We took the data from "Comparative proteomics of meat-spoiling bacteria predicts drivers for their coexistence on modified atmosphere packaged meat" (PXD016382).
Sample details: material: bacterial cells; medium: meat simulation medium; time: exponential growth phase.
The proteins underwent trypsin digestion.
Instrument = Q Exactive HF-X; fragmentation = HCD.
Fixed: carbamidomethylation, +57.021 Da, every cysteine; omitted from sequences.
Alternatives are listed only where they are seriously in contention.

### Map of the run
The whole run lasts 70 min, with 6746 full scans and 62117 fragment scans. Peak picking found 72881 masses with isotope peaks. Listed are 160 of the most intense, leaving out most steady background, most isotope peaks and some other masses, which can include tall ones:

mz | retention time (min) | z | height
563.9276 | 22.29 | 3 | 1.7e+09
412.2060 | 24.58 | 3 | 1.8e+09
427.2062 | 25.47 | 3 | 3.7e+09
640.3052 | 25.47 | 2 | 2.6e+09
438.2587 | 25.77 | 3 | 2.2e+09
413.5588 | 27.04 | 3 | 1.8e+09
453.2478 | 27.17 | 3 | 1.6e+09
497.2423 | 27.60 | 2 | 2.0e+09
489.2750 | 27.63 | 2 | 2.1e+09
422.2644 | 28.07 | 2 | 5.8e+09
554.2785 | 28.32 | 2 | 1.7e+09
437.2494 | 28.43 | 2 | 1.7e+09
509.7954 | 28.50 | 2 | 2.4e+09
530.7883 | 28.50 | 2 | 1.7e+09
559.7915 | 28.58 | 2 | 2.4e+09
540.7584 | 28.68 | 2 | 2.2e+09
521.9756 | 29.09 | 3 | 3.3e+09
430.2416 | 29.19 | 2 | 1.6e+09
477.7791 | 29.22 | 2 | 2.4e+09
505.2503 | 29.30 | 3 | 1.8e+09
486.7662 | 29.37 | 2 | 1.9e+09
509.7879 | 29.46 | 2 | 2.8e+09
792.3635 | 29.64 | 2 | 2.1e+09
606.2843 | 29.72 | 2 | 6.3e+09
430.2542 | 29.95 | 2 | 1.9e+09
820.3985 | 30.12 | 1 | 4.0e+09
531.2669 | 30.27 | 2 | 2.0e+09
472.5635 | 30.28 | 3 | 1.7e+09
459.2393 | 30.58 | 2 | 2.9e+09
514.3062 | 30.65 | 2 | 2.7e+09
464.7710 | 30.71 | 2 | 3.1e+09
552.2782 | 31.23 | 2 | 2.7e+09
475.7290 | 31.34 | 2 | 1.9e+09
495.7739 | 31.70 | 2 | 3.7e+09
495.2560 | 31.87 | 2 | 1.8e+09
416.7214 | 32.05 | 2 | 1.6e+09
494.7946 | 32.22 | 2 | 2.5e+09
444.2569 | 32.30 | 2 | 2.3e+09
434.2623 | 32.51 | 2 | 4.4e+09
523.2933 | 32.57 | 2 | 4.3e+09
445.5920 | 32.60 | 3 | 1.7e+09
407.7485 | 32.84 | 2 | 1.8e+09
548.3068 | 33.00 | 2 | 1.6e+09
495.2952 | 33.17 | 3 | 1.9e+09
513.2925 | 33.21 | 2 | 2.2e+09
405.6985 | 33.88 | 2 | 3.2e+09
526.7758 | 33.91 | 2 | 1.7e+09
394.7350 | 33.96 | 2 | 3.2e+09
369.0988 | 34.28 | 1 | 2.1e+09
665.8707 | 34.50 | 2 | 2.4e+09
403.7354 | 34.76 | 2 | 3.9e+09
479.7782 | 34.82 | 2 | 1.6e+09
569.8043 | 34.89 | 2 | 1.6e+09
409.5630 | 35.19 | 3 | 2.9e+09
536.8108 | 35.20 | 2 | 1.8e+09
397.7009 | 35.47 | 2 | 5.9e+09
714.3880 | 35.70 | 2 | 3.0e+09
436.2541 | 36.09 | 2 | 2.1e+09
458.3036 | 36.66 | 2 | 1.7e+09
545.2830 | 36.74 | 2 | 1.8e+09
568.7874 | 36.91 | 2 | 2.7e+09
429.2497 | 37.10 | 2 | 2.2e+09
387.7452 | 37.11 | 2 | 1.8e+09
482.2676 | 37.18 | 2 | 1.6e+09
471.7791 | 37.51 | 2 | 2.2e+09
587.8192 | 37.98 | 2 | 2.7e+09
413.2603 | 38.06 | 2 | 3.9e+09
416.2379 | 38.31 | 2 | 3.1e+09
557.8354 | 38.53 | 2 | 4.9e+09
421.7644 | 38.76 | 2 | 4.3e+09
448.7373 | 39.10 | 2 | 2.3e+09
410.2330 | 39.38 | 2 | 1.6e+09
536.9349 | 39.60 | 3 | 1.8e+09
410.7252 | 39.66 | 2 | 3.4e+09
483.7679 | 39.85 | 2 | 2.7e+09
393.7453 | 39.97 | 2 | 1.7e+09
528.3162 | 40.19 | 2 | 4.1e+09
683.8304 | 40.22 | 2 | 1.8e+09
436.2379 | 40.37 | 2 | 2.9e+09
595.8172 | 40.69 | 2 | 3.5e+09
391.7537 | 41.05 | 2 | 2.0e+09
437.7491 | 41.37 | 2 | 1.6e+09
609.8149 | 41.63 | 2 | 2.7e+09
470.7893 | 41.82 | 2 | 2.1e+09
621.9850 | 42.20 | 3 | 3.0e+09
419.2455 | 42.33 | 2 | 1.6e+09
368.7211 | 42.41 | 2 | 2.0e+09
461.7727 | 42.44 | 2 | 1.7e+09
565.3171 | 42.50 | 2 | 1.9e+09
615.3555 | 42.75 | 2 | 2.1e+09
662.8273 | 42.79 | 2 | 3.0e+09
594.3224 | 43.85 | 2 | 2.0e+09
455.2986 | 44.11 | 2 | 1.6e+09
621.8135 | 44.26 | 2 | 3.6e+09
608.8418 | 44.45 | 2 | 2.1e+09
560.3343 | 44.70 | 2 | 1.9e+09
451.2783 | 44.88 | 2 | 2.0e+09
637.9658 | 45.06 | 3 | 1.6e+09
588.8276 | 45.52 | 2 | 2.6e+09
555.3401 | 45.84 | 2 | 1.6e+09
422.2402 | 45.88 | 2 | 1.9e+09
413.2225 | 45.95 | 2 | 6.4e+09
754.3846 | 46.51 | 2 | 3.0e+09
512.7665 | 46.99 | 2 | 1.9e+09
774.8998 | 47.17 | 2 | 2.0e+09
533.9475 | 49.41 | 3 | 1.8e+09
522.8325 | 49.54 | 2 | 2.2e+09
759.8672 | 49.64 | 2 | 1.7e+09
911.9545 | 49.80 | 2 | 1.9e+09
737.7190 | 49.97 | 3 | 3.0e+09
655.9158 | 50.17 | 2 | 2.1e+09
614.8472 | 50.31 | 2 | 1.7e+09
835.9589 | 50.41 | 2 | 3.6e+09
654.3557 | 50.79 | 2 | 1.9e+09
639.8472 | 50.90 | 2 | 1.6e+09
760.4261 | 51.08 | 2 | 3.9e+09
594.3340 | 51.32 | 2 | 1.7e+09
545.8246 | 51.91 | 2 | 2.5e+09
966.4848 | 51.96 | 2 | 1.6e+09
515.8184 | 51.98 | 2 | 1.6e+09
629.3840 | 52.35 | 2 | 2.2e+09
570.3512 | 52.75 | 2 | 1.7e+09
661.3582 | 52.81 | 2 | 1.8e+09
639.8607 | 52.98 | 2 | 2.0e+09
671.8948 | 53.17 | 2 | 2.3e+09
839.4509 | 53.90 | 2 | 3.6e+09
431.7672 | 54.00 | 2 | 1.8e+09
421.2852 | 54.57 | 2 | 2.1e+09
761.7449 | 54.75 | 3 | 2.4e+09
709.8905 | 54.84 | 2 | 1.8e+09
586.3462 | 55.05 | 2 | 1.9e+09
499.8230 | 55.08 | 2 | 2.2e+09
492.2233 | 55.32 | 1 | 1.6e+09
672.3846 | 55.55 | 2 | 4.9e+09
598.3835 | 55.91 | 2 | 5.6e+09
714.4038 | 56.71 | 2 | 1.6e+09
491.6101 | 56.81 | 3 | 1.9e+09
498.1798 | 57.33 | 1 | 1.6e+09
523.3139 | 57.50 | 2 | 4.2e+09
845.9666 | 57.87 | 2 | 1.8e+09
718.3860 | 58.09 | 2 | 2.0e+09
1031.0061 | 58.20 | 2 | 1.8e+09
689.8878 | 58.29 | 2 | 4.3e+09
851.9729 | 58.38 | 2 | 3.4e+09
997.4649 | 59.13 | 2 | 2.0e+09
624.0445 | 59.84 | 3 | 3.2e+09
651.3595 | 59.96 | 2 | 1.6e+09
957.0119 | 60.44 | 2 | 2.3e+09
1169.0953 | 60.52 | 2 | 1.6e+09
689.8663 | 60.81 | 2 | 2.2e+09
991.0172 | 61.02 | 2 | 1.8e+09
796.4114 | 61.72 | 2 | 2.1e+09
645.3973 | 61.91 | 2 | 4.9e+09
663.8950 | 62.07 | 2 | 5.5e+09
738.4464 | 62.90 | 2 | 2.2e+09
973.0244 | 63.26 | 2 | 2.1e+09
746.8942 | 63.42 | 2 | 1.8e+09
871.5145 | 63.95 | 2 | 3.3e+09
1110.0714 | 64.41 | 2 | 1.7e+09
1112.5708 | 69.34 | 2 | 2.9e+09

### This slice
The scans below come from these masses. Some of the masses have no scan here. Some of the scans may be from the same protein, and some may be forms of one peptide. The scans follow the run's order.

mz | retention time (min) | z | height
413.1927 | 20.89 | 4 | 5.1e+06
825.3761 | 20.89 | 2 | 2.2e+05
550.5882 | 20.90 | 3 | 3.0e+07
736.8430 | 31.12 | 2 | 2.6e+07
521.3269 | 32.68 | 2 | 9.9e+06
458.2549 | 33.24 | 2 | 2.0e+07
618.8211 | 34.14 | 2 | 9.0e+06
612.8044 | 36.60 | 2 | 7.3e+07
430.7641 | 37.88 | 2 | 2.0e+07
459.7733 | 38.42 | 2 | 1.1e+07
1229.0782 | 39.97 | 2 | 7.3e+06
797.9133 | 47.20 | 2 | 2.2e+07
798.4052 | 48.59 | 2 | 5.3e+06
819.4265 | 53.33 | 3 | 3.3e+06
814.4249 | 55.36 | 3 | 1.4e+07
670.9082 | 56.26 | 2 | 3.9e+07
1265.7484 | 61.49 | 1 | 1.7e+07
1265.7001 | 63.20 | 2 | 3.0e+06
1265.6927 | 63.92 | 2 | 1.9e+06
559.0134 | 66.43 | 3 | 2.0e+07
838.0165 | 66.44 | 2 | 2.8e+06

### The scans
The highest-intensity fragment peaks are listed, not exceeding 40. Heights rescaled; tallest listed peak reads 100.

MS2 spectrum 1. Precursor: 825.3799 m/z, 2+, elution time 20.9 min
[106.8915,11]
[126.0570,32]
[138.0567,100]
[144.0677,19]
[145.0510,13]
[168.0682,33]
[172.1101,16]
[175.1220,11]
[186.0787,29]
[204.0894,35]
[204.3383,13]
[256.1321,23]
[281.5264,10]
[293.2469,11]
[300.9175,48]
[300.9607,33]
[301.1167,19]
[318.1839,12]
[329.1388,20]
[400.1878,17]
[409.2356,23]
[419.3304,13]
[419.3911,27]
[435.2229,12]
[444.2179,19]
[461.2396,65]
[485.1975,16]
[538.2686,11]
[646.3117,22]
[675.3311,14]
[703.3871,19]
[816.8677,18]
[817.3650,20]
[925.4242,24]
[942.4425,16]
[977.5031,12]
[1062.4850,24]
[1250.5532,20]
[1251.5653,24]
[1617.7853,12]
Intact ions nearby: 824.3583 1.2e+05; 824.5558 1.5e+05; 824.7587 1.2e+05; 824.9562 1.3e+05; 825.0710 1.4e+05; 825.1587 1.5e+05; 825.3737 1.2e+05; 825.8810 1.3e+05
Labelled peaks: 175.1220 -> y1 | 409.2356 -> y3 | 925.4242 -> y8 | 1062.4850 -> y9 | 1250.5532 -> y11 | 675.3311 -> y12(2+) | 301.1167 -> b3 | 400.1878 -> b4 | 816.8677 -> parent-17(2+) | 817.3650 -> parent-17(2+) iso1 | 1251.5653 -> y11 iso1
Best candidate: DGQVSTHSEGNEPHR 0.99
From: RNA-binding protein KhpB (khpB, A0A7Z8CZI5)

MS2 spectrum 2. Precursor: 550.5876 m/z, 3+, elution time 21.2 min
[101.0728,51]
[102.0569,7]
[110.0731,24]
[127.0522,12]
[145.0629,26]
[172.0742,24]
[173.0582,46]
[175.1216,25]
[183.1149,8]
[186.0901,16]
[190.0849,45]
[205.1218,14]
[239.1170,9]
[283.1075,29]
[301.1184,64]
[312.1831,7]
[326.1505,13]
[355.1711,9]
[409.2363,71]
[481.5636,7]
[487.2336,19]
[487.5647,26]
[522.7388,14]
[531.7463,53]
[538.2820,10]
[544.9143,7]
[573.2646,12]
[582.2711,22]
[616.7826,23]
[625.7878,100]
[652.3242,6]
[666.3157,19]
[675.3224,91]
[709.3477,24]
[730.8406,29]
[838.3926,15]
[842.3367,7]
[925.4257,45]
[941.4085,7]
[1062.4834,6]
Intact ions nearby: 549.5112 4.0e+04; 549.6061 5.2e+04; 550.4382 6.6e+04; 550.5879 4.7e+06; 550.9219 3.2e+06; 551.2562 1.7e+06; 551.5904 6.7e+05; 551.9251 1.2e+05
Same neutral mass as scan 1, at another charge and at about the same time. Shared peaks include that scan's b3, y1, y3, y8, y9 and y12(2+).
Labelled peaks: 175.1216 -> y1 | 312.1831 -> y2 | 409.2363 -> y3 | 205.1218 -> y3(2+) | 538.2820 -> y4 | 652.3242 -> y5 | 709.3477 -> y6 | 838.3926 -> y7 | 925.4257 -> y8 | 1062.4834 -> y9 | 531.7463 -> y9(2+) | 582.2711 -> y10(2+) | 625.7878 -> y11(2+) | 675.3224 -> y12(2+) | 173.0582 -> b2 | 301.1184 -> b3 | 941.4085 -> b9 | 522.7388 -> y9-18(2+) | 573.2646 -> y10-18(2+) | 616.7826 -> y11-18(2+) | 666.3157 -> y12-18(2+) | 730.8406 -> y13-17(2+) | 283.1075 -> b3-18 | 145.0629 -> a2 | 544.9143 -> parent-17(3+) | 172.0742 -> int GN | 186.0901 -> int GQ | 239.1170 -> int TH | 326.1505 -> int STH | 101.0728 -> Q immonium | 102.0569 -> E immonium | 110.0731 -> H immonium
Best candidate: DGQVSTHSEGNEPHR 0.99
From: RNA-binding protein KhpB (khpB, A0A7Z8CZI5)

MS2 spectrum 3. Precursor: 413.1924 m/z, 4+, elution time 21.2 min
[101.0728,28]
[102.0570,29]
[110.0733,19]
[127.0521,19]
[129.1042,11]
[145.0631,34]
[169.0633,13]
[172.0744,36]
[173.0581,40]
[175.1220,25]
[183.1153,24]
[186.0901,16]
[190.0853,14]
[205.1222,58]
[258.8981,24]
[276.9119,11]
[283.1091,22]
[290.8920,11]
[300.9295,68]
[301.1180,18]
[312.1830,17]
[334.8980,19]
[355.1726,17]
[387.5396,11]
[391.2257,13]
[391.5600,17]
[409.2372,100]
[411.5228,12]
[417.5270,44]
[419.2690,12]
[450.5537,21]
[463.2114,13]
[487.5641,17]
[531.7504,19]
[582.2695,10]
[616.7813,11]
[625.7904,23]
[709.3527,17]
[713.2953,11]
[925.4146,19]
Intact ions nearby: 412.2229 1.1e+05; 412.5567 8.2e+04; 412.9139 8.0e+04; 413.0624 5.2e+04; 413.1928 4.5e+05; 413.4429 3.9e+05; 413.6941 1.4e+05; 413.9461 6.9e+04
Same neutral mass as scan 2, in a different charge state and at about the same time. The peaks in common include that scan's y2, y3, y3(2+), y6, y8, y9(2+), y10(2+) and y11(2+).
Labelled peaks: 175.1220 -> y1 | 312.1830 -> y2 | 409.2372 -> y3 | 205.1222 -> y3(2+) | 709.3527 -> y6 | 355.1726 -> y6(2+) | 925.4146 -> y8 | 463.2114 -> y8(2+) | 531.7504 -> y9(2+) | 582.2695 -> y10(2+) | 625.7904 -> y11(2+) | 417.5270 -> y11(3+) | 450.5537 -> y12(3+) | 173.0581 -> b2 | 301.1180 -> b3 | 391.2257 -> y3-18 | 616.7813 -> y11-18(2+) | 283.1091 -> b3-18 | 145.0631 -> a2 | 172.0744 -> int GN | 186.0901 -> int GQ | 101.0728 -> Q immonium | 102.0570 -> E immonium | 110.0733 -> H immonium
Best candidate: DGQVSTHSEGNEPHR 0.99
From: RNA-binding protein KhpB (khpB, A0A7Z8CZI5)

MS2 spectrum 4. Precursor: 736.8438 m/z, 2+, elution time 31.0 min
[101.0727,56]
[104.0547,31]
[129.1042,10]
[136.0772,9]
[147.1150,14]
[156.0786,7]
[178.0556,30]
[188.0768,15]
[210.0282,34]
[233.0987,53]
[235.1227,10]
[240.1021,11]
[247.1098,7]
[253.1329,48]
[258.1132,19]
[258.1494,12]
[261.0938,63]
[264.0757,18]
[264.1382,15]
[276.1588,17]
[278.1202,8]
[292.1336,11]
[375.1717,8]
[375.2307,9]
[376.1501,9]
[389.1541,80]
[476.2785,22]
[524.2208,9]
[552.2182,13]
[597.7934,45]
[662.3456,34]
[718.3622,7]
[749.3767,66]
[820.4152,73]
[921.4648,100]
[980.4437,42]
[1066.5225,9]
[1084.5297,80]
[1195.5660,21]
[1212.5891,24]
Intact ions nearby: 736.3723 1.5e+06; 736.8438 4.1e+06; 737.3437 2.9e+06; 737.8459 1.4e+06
Labelled peaks: 147.1150 -> y1 | 276.1588 -> y2 | 375.2307 -> y3 | 476.2785 -> y4 | 662.3456 -> y6 | 749.3767 -> y7 | 820.4152 -> y8 | 921.4648 -> y9 | 1084.5297 -> y10 | 1212.5891 -> y11 | 261.0938 -> b2 | 389.1541 -> b3 | 552.2182 -> b4 | 129.1042 -> y1-18 | 258.1494 -> y2-18 | 1066.5225 -> y10-18 | 1195.5660 -> y11-17 | 597.7934 -> y11-18(2+) | 233.0987 -> a2 | 524.2208 -> a4 | 240.1021 -> int EQ-18 | 258.1132 -> int EQ | 264.1382 -> int QY-28 | 292.1336 -> int QY | 101.0727 -> Q immonium | 104.0547 -> M immonium | 136.0772 -> Y immonium
Best candidate: MEQYTASGETVEK 0.99
From: RNA-binding protein KhpB (khpB, A0A7Z8CZI5)

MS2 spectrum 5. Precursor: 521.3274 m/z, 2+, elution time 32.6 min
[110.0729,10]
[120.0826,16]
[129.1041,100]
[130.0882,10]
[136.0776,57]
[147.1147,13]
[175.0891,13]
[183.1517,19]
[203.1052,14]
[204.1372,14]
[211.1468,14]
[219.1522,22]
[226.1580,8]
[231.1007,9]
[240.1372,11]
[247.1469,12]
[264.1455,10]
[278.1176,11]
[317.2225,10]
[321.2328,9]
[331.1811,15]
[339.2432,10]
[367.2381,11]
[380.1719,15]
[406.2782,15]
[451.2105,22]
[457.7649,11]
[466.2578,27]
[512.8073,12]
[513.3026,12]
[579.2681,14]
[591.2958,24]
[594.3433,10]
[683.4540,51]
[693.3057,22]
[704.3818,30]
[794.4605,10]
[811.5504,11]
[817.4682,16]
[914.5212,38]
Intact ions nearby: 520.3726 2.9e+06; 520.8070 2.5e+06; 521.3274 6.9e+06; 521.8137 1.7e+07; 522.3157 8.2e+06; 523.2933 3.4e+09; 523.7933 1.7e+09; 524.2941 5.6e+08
Labelled peaks: 147.1147 -> y1 | 204.1372 -> y2 | 317.2225 -> y3 | 683.4540 -> y7 | 811.5504 -> y8 | 406.2782 -> y8(2+) | 231.1007 -> b2 | 129.1041 -> y1-18 | 130.0882 -> y1-17 | 203.1052 -> a2 | 512.8073 -> parent-17(2+) | 367.2381 -> int PGLV
Best candidate: TEKPGLVIGK 0.99
From: RNA-binding protein KhpB (khpB, A0A7Z8CZI5)

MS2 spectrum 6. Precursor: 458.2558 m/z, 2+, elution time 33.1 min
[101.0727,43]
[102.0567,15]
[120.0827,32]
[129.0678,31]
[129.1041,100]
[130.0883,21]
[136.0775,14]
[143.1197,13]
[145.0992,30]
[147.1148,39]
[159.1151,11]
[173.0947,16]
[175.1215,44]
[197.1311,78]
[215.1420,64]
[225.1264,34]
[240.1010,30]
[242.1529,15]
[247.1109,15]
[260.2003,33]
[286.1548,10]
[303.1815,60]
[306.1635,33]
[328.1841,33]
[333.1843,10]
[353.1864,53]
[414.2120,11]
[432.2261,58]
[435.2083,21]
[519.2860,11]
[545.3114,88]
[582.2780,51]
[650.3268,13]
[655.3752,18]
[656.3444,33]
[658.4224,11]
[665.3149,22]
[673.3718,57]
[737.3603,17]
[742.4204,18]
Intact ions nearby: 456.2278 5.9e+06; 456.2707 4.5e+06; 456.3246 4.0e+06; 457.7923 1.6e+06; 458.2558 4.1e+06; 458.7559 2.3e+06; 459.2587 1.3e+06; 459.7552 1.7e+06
Labelled peaks: 175.1215 -> y1 | 303.1815 -> y2 | 432.2261 -> y3 | 545.3114 -> y4 | 673.3718 -> y5 | 286.1548 -> y2-17 | 414.2120 -> y3-18 | 656.3444 -> y5-17 | 328.1841 -> y5-18(2+) | 225.1264 -> b2-18 | 353.1864 -> b3-18 | 102.0567 -> a1 | 215.1420 -> a2 | 242.1529 -> int IQ | 101.0727 -> Q immonium
Best candidate: EIQLEQR 0.99
From: RNA-binding protein KhpB (khpB, A0A7Z8CZI5)

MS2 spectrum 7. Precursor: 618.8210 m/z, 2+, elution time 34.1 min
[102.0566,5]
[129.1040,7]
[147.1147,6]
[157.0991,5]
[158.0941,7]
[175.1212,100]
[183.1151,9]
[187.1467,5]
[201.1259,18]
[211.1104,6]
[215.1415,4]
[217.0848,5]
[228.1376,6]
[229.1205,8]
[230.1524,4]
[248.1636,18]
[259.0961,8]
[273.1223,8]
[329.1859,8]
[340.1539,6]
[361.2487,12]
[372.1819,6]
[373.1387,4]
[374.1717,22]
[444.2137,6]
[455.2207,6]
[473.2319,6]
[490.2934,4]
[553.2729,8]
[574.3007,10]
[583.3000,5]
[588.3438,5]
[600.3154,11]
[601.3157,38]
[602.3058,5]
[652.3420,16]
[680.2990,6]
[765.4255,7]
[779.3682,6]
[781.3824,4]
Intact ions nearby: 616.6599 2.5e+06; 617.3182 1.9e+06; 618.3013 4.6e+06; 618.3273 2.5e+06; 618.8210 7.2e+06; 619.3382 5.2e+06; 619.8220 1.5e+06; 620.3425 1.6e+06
Labelled peaks: 147.1147 -> y1 | 553.2729 -> y5 | 652.3420 -> y6 | 765.4255 -> y7 | 157.0991 -> b2 | 201.1259 -> y2-17 | 588.3438 -> y6-64 | 129.1040 -> a2 | 102.0566 -> E immonium
Best candidate: VGEDAIVSTM(+15.99)AK 0.90
From: DNA gyrase subunit A (gyrA, A0A2R8A4Q2)

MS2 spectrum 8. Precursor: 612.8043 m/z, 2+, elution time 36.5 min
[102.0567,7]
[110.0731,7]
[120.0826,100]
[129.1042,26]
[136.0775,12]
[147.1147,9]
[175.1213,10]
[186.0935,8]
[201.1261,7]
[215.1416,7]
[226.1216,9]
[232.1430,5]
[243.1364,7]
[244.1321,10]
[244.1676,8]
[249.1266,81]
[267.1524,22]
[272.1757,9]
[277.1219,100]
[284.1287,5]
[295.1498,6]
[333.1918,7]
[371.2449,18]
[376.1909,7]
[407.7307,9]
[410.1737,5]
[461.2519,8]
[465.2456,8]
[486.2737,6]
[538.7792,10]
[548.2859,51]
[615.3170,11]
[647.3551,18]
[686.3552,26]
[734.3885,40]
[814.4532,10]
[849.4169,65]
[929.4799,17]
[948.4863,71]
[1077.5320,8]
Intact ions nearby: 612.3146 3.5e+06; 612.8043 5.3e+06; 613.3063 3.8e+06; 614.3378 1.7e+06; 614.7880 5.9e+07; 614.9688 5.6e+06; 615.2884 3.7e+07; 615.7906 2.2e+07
Labelled peaks: 175.1213 -> y1 | 232.1430 -> y2 | 333.1918 -> y3 | 461.2519 -> y4 | 548.2859 -> y5 | 647.3551 -> y6 | 734.3885 -> y7 | 849.4169 -> y8 | 948.4863 -> y9 | 1077.5320 -> y10 | 277.1219 -> b2 | 376.1909 -> b3 | 249.1266 -> a2 | 102.0567 -> E immonium | 120.0826 -> F immonium
Best candidate: FEVDSVSQTGR 0.99
From: DNA gyrase subunit A (gyrA, A0A2R8A4Q2)

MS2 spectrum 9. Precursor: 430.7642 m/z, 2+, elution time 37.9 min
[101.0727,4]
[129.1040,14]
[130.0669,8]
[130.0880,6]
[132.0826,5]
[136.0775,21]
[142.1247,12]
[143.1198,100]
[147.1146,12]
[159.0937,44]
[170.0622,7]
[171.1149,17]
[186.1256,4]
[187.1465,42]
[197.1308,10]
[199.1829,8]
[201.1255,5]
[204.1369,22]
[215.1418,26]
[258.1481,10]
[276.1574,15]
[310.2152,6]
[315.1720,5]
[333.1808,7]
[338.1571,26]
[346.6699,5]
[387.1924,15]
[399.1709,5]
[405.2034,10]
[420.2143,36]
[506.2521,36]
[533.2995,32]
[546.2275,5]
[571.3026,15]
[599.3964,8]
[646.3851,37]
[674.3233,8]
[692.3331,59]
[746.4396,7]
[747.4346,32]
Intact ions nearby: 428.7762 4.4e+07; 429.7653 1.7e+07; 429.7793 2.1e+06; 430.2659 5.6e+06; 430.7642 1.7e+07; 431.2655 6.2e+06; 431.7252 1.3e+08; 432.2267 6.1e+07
Labelled peaks: 147.1146 -> y1 | 204.1369 -> y2 | 333.1808 -> y3 | 420.2143 -> y4 | 533.2995 -> y5 | 646.3851 -> y6 | 747.4346 -> y7 | 215.1418 -> b2 | 129.1040 -> y1-18 | 130.0880 -> y1-17 | 186.1256 -> y2-18 | 315.1720 -> y3-18 | 258.1481 -> y5-18(2+) | 197.1308 -> b2-18 | 310.2152 -> b3-18 | 187.1465 -> a2 | 387.1924 -> int ISEG
Best candidate: ITIISEGK 0.98
From: RNA-binding protein KhpB (khpB, A0A7Z8CZI5)

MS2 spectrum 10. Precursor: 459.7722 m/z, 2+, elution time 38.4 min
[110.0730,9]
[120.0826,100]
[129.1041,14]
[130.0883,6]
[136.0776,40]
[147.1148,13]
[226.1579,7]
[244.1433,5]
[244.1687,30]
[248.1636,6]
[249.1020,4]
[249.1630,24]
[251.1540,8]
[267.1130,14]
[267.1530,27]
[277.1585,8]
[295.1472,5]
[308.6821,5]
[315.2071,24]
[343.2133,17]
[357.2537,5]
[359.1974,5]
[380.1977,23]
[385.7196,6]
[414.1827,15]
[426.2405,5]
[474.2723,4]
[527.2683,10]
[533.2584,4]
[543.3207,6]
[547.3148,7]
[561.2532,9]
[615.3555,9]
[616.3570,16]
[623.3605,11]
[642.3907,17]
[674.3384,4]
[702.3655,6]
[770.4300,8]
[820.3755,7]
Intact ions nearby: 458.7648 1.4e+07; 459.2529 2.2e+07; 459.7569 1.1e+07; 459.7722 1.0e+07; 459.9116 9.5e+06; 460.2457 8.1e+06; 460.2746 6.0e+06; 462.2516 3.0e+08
Labelled peaks: 147.1148 -> y1 | 315.2071 -> y3 | 543.3207 -> y5 | 642.3907 -> y6 | 277.1585 -> b2 | 129.1041 -> y1-18 | 130.0883 -> y1-17 | 426.2405 -> y4-18 | 249.1630 -> a2 | 136.0776 -> Y immonium
Best candidate: YLVVEPAK 0.90
From: RNA-binding protein KhpB (khpB, A0A7Z8CZI5)
Probable second peptide in the scan: FFEHIPK [z=2] - 244.1687 -> y2 | 295.1472 -> b2 | 357.2537 -> y3 | 561.2532 -> b4 | 623.3605 -> y5 | 674.3384 -> b5 | 770.4300 -> y6

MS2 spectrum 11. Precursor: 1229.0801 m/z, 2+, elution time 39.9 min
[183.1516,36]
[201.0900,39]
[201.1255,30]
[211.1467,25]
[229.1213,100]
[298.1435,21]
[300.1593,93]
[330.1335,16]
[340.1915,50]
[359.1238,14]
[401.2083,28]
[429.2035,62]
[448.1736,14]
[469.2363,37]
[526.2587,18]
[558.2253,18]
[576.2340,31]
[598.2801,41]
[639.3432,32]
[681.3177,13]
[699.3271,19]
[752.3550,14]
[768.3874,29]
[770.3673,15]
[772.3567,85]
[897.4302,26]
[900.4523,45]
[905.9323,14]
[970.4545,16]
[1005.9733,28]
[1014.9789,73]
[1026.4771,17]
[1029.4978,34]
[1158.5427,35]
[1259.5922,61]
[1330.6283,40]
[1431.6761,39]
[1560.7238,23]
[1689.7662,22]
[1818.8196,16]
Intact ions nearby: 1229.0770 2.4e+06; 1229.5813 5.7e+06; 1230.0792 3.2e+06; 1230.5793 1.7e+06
Labelled peaks: 448.1736 -> y4 | 576.2340 -> y5 | 772.3567 -> y7 | 900.4523 -> y8 | 1029.4978 -> y9 | 1158.5427 -> y10 | 1259.5922 -> y11 | 1330.6283 -> y12 | 1431.6761 -> y13 | 1560.7238 -> y14 | 1689.7662 -> y15 | 1818.8196 -> y16 | 1014.9789 -> y18(2+) | 229.1213 -> b2 | 300.1593 -> b3 | 429.2035 -> b4 | 526.2587 -> b5 | 639.3432 -> b6 | 768.3874 -> b7 | 897.4302 -> b8 | 1026.4771 -> b9 | 201.0900 -> y2-18 | 558.2253 -> y5-18 | 1005.9733 -> y18-18(2+) | 201.1255 -> a2 | 401.2083 -> a4 | 183.1516 -> int PI-28 | 211.1467 -> int PI | 298.1435 -> int AEP | 330.1335 -> int EAE | 340.1915 -> int EPI | 359.1238 -> int NDE | 469.2363 -> int EPIE | 598.2801 -> int PIEEE | 699.3271 -> int PIEEET
Best candidate: VEAEPIEEETATEEKPVQNDEA 0.99
From: DNA gyrase subunit A (gyrA, A0A2R8A4Q2)

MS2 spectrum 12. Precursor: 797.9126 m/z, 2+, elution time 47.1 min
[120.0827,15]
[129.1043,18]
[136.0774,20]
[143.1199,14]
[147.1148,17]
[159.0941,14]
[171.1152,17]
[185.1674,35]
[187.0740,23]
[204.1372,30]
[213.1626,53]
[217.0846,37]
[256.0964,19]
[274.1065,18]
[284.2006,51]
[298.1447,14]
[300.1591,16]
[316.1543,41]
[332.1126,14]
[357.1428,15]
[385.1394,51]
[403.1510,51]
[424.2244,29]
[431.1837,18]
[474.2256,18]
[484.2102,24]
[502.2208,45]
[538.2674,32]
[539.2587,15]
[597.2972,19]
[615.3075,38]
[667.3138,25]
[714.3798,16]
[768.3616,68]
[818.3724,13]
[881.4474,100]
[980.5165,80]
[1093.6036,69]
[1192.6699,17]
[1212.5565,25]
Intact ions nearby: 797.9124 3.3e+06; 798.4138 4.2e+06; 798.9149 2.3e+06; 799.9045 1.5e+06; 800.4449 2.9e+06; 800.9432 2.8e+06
Labelled peaks: 147.1148 -> y1 | 204.1372 -> y2 | 424.2244 -> y4 | 538.2674 -> y5 | 667.3138 -> y6 | 768.3616 -> y7 | 881.4474 -> y8 | 980.5165 -> y9 | 1093.6036 -> y10 | 1192.6699 -> y11 | 187.0740 -> b2 | 274.1065 -> b3 | 403.1510 -> b4 | 502.2208 -> b5 | 615.3075 -> b6 | 714.3798 -> b7 | 129.1043 -> y1-18 | 256.0964 -> b3-18 | 385.1394 -> b4-18 | 484.2102 -> b5-18 | 597.2972 -> b6-18 | 474.2256 -> a5 | 185.1674 -> int VL-28 | 213.1626 -> int VL | 217.0846 -> int SE | 298.1447 -> int SEV-18 | 316.1543 -> int SEV | 332.1126 -> int DSE | 431.1837 -> int DSEV | 136.0774 -> Y immonium
Best candidate: ADSEVLVITENGYGK 0.99
From: DNA gyrase subunit A (gyrA, A0A2R8A4Q2)

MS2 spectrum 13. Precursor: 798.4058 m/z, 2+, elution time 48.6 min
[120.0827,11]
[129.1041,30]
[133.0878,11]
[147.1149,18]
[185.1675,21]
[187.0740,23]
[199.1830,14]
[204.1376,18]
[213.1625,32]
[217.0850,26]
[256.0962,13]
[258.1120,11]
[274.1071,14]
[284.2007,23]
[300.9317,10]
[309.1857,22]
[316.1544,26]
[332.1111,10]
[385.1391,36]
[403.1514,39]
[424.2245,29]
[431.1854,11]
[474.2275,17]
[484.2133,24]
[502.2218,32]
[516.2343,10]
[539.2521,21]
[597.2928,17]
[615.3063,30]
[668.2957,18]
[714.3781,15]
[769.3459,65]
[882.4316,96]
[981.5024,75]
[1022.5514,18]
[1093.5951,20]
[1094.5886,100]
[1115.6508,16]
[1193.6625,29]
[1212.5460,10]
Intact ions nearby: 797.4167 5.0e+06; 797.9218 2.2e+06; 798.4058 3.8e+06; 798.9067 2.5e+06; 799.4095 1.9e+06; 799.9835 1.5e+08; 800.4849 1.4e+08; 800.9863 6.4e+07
Compared with scan 12, this peptide measures about 0.99 Da heavier. Shared peaks include scan 12's b3, b4, b5, b6, b7, y1, y2 and y4. Moved by the same mass: that scan's y5 to 539.2521, y6 to 668.2957, y7 to 769.3459, y8 to 882.4316, y9 to 981.5024.
Labelled peaks: 147.1149 -> y1 | 204.1376 -> y2 | 424.2245 -> y4 | 539.2521 -> y5 | 668.2957 -> y6 | 769.3459 -> y7 | 882.4316 -> y8 | 981.5024 -> y9 | 1094.5886 -> y10 | 1193.6625 -> y11 | 187.0740 -> b2 | 274.1071 -> b3 | 403.1514 -> b4 | 502.2218 -> b5 | 615.3063 -> b6 | 714.3781 -> b7 | 129.1041 -> y1-18 | 256.0962 -> b3-18 | 385.1391 -> b4-18 | 484.2133 -> b5-18 | 597.2928 -> b6-18 | 474.2275 -> a5 | 185.1675 -> int VL-28 | 213.1625 -> int VL | 217.0850 -> int SE | 316.1544 -> int SEV | 332.1111 -> int DSE | 431.1854 -> int DSEV
Best candidate: ADSEVLVITEN(+0.98)GYGK 0.99
From: DNA gyrase subunit A (gyrA, A0A2R8A4Q2)

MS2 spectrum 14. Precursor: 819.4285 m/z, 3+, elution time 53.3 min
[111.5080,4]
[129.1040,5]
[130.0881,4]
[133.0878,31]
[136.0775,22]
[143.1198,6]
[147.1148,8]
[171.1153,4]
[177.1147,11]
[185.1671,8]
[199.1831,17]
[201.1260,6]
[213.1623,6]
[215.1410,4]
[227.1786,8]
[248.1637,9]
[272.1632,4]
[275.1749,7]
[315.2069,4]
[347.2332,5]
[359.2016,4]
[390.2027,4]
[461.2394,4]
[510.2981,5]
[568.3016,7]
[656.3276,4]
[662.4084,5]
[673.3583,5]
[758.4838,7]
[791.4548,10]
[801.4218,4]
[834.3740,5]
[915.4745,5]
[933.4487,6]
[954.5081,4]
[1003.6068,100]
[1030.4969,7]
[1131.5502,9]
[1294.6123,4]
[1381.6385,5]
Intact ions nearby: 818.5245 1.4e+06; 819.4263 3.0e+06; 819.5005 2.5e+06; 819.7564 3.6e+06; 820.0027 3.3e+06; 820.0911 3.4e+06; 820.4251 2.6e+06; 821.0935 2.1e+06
Labelled peaks: 147.1148 -> y1 | 315.2069 -> y3 | 834.3740 -> y7 | 933.4487 -> y8 | 954.5081 -> b8 | 656.3276 -> b11(2+) | 129.1040 -> y1-18 | 130.0881 -> y1-17 | 201.1260 -> y2-17 | 1294.6123 -> b11-17
Best candidate: KQETQEPLLEDLVVNEEM(+15.99)PAK 0.90
From: RNA-binding protein KhpB (khpB, A0A7Z8CZI5)
Probable second peptide in the scan: IITAVSGLTGYSYTDNQYYVTK [z=3] - 227.1786 -> b2 | 248.1637 -> y2 | 347.2332 -> y3 | 510.2981 -> y4 | 801.4218 -> y6 | 915.4745 -> y7 | 1030.4969 -> y8 | 1131.5502 -> y9 | 1381.6385 -> y11

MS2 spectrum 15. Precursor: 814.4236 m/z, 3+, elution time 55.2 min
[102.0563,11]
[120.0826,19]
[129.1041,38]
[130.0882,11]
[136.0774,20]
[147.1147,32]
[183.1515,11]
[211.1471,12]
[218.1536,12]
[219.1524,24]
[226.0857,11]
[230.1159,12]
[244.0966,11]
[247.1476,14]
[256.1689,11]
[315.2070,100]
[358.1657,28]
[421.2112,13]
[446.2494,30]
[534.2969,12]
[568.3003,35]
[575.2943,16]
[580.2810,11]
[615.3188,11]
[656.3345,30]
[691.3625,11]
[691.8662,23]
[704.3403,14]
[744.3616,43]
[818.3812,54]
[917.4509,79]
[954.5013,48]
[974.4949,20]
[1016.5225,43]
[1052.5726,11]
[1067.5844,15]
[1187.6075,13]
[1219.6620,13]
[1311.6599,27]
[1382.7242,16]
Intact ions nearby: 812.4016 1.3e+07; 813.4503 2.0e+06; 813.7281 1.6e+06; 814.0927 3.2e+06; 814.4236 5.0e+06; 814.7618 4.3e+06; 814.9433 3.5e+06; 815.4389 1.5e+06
Labelled peaks: 147.1147 -> y1 | 218.1536 -> y2 | 315.2070 -> y3 | 446.2494 -> y4 | 575.2943 -> y5 | 704.3403 -> y6 | 818.3812 -> y7 | 917.4509 -> y8 | 1016.5225 -> y9 | 615.3188 -> b5 | 744.3616 -> b6 | 421.2112 -> b7(2+) | 954.5013 -> b8 | 1067.5844 -> b9 | 534.2969 -> b9(2+) | 1311.6599 -> b11 | 656.3345 -> b11(2+) | 129.1041 -> y1-18 | 130.0882 -> y1-17 | 120.0826 -> b2-18(2+) | 183.1515 -> int PL-28 | 211.1471 -> int PL | 226.0857 -> int NE-18 | 230.1159 -> int TQ | 244.0966 -> int NE | 358.1657 -> int LED | 102.0563 -> E immonium
Best candidate: KQETQEPLLEDLVVNEEMPAK at M+1 0.99
From: RNA-binding protein KhpB (khpB, A0A7Z8CZI5)

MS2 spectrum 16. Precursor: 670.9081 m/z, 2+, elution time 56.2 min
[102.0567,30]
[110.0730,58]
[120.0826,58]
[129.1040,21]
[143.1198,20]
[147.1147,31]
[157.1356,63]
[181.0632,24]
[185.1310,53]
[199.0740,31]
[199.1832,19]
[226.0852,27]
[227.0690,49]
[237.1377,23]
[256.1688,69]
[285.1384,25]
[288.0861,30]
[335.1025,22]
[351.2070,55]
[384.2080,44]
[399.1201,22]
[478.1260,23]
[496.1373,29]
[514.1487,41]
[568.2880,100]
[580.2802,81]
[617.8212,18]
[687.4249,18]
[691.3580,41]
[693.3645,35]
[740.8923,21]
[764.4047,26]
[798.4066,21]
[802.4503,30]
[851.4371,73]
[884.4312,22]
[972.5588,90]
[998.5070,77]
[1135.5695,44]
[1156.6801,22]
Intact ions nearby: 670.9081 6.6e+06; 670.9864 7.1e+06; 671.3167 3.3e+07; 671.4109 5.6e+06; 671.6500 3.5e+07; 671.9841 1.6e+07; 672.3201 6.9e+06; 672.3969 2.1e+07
Labelled peaks: 687.4249 -> y6 | 802.4503 -> y7 | 972.5588 -> y9 | 1156.6801 -> y11 | 185.1310 -> b2 | 256.1688 -> b3 | 157.1356 -> a2
Best candidate: AIAIGLDQLGITR 0.90
From: RNA-binding protein KhpB (khpB, A0A7Z8CZI5)
Probable second peptide in the scan: ENGDDVFVHFSAIGGDGFK [z=3] - 147.1147 -> y1 | 351.2070 -> y3 | 580.2802 -> y6 | 693.3645 -> y7 | 764.4047 -> y8 | 851.4371 -> y9 | 998.5070 -> y10 | 1135.5695 -> y11

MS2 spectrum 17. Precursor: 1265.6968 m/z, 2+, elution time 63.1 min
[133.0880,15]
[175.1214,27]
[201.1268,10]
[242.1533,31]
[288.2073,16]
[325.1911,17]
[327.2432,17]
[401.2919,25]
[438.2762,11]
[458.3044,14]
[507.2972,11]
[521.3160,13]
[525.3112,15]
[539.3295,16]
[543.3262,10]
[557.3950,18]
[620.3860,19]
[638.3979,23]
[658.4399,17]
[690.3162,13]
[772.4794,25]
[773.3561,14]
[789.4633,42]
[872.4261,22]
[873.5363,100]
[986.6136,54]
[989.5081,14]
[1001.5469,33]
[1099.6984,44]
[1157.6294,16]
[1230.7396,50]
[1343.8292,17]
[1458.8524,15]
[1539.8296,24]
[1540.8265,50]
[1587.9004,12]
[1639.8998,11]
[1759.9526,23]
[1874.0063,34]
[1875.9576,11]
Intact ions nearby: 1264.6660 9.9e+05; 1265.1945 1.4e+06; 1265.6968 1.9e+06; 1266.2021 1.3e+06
Labelled peaks: 175.1214 -> y1 | 288.2073 -> y2 | 401.2919 -> y3 | 658.4399 -> y6 | 772.4794 -> y7 | 986.6136 -> y9 | 1099.6984 -> y10 | 1230.7396 -> y11 | 1343.8292 -> y12 | 1458.8524 -> y13 | 1587.9004 -> y14 | 1759.9526 -> y16 | 1874.0063 -> y17 | 242.1533 -> b3 | 438.2762 -> b5-18 | 539.3295 -> b6-18 | 638.3979 -> b7-18 | 201.1268 -> int TV
Best candidate: LAGLTTVNGDEDIMLITNTGVIIR at M+1 0.80; or LAGLTTVN(+0.98)GDEDIMLITNTGVIIR 0.20
A deamidated peptide is hard to tell from a heavier isotope of the unmodified one.
From: DNA gyrase subunit A (gyrA, A0A2R8A4Q2)

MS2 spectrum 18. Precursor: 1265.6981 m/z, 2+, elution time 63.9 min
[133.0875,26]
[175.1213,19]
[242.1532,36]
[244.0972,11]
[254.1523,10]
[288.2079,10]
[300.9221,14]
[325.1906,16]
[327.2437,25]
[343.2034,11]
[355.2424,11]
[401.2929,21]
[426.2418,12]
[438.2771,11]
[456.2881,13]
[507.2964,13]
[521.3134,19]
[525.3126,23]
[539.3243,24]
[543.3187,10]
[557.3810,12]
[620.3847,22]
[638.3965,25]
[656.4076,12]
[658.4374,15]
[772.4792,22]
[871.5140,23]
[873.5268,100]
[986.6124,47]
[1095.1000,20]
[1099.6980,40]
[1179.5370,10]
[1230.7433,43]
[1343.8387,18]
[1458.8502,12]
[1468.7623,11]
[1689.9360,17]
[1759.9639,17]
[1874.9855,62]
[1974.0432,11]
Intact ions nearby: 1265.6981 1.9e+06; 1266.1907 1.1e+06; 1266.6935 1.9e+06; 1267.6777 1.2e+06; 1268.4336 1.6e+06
Labelled peaks: 175.1213 -> y1 | 288.2079 -> y2 | 401.2929 -> y3 | 557.3810 -> y5 | 658.4374 -> y6 | 772.4792 -> y7 | 873.5268 -> y8 | 986.6124 -> y9 | 1099.6980 -> y10 | 1230.7433 -> y11 | 1343.8387 -> y12 | 1458.8502 -> y13 | 1759.9639 -> y16 | 1874.9855 -> y17 | 1974.0432 -> y18 | 242.1532 -> b3 | 355.2424 -> b4 | 456.2881 -> b5 | 656.4076 -> b7 | 438.2771 -> b5-18 | 539.3243 -> b6-18 | 638.3965 -> b7-18 | 327.2437 -> a4 | 343.2034 -> int AGLT
Best candidate: LAGLTTVN(+0.98)GDEDIMLITNTGVIIR 0.98
From: DNA gyrase subunit A (gyrA, A0A2R8A4Q2)

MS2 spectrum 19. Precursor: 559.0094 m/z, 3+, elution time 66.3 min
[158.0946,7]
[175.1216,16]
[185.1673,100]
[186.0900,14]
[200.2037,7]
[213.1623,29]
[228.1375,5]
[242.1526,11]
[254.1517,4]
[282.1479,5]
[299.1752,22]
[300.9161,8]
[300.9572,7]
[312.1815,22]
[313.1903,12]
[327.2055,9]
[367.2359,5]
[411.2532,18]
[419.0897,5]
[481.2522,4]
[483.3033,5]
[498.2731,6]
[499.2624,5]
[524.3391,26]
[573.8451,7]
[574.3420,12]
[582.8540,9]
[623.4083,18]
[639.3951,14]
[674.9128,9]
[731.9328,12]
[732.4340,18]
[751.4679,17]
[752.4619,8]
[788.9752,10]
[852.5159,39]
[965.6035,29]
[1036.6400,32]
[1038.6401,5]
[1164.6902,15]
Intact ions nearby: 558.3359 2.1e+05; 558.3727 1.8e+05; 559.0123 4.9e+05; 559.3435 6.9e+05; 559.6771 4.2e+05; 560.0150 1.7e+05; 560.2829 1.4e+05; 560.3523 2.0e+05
Labelled peaks: 175.1216 -> y1 | 312.1815 -> y2 | 411.2532 -> y3 | 524.3391 -> y4 | 623.4083 -> y5 | 751.4679 -> y6 | 852.5159 -> y7 | 965.6035 -> y8 | 483.3033 -> y8(2+) | 1036.6400 -> y9 | 1164.6902 -> y10 | 582.8540 -> y10(2+) | 674.9128 -> y12(2+) | 731.9328 -> y13(2+) | 213.1623 -> b2 | 327.2055 -> b3 | 639.3951 -> b6 | 158.0946 -> y1-17 | 573.8451 -> y10-18(2+) | 574.3420 -> y10-17(2+) | 185.1673 -> a2 | 186.0900 -> int NA | 228.1375 -> int LN | 242.1526 -> int LQ | 299.1752 -> int LNA | 313.1903 -> int ALQ | 732.4340 -> y13(2+) iso1
Best candidate: VLNALQALTQVLVHR 0.90
From: RNA-binding protein KhpB (khpB, A0A7Z8CZI5)

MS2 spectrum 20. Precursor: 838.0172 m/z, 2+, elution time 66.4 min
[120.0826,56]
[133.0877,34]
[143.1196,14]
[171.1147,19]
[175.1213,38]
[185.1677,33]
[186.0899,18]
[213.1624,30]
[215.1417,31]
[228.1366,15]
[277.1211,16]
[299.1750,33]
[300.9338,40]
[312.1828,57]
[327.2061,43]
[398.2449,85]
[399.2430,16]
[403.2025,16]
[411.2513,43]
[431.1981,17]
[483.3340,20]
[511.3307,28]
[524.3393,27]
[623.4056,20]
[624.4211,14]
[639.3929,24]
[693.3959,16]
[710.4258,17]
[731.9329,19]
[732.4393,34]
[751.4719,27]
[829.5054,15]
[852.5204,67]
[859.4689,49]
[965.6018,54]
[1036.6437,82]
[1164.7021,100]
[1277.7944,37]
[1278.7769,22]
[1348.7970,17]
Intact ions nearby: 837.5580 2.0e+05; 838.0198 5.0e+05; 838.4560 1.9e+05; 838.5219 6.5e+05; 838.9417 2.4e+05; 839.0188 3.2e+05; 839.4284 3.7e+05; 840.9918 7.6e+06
Same neutral mass as scan 19, in a different charge state and at about the same time. Shared peaks include scan 19's y4, y5, y6, y7, y8, y9, y10 and y13(2+).
Labelled peaks: 175.1213 -> y1 | 312.1828 -> y2 | 411.2513 -> y3 | 524.3393 -> y4 | 623.4056 -> y5 | 751.4719 -> y6 | 852.5204 -> y7 | 965.6018 -> y8 | 1036.6437 -> y9 | 1164.7021 -> y10 | 1277.7944 -> y11 | 731.9329 -> y13(2+) | 213.1624 -> b2 | 327.2061 -> b3 | 398.2449 -> b4 | 511.3307 -> b5 | 639.3929 -> b6 | 710.4258 -> b7 | 693.3959 -> b7-17 | 185.1677 -> a2 | 483.3340 -> a5 | 829.5054 -> parent-17(2+) | 186.0899 -> int NA | 215.1417 -> int LT | 228.1366 -> int LN | 299.1750 -> int LNA
Best candidate: VLNALQALTQVLVHR 0.99
From: RNA-binding protein KhpB (khpB, A0A7Z8CZI5)

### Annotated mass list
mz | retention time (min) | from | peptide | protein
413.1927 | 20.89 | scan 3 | DGQVSTHSEGNEPHR | khpB
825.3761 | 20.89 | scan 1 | DGQVSTHSEGNEPHR | khpB
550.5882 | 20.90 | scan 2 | DGQVSTHSEGNEPHR | khpB
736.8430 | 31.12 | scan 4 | MEQYTASGETVEK | khpB
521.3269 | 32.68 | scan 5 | TEKPGLVIGK | khpB
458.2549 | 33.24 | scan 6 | EIQLEQR | khpB
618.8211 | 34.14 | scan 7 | VGEDAIVSTM(+15.99)AK | gyrA
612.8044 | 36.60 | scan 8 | FEVDSVSQTGR | gyrA
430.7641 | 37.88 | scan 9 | ITIISEGK | khpB
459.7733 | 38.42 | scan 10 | YLVVEPAK | khpB
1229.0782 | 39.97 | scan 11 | VEAEPIEEETATEEKPVQNDEA | gyrA
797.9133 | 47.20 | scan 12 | ADSEVLVITENGYGK | gyrA
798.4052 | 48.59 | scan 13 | ADSEVLVITEN(+0.98)GYGK | gyrA
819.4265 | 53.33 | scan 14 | KQETQEPLLEDLVVNEEM(+15.99)PAK | khpB
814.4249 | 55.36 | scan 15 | KQETQEPLLEDLVVNEEMPAK at M+1 | khpB
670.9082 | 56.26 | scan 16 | AIAIGLDQLGITR | khpB
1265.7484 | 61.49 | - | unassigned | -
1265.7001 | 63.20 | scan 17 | LAGLTTVNGDEDIMLITNTGVIIR at M+1 (uncertain) | gyrA
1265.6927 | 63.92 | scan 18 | LAGLTTVN(+0.98)GDEDIMLITNTGVIIR | gyrA
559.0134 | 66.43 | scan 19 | VLNALQALTQVLVHR | khpB
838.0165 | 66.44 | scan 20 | VLNALQALTQVLVHR | khpB

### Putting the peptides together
- Scans 1, 2, 3, 4, 5, 6, 9, 10, 14, 15, 16, 19 and 20: 9 peptides of RNA-binding protein KhpB (khpB, A0A7Z8CZI5). These scans cover residues 1-26, 31-38, 61-88, 129-138, 142-156 and 217-239 of its 242 residues.
- Scans 7, 8, 11, 12, 13, 17 and 18: 5 peptides of DNA gyrase subunit A (gyrA, A0A2R8A4Q2). These scans cover residues 708-722, 751-785 and 795-828 of its 828 residues.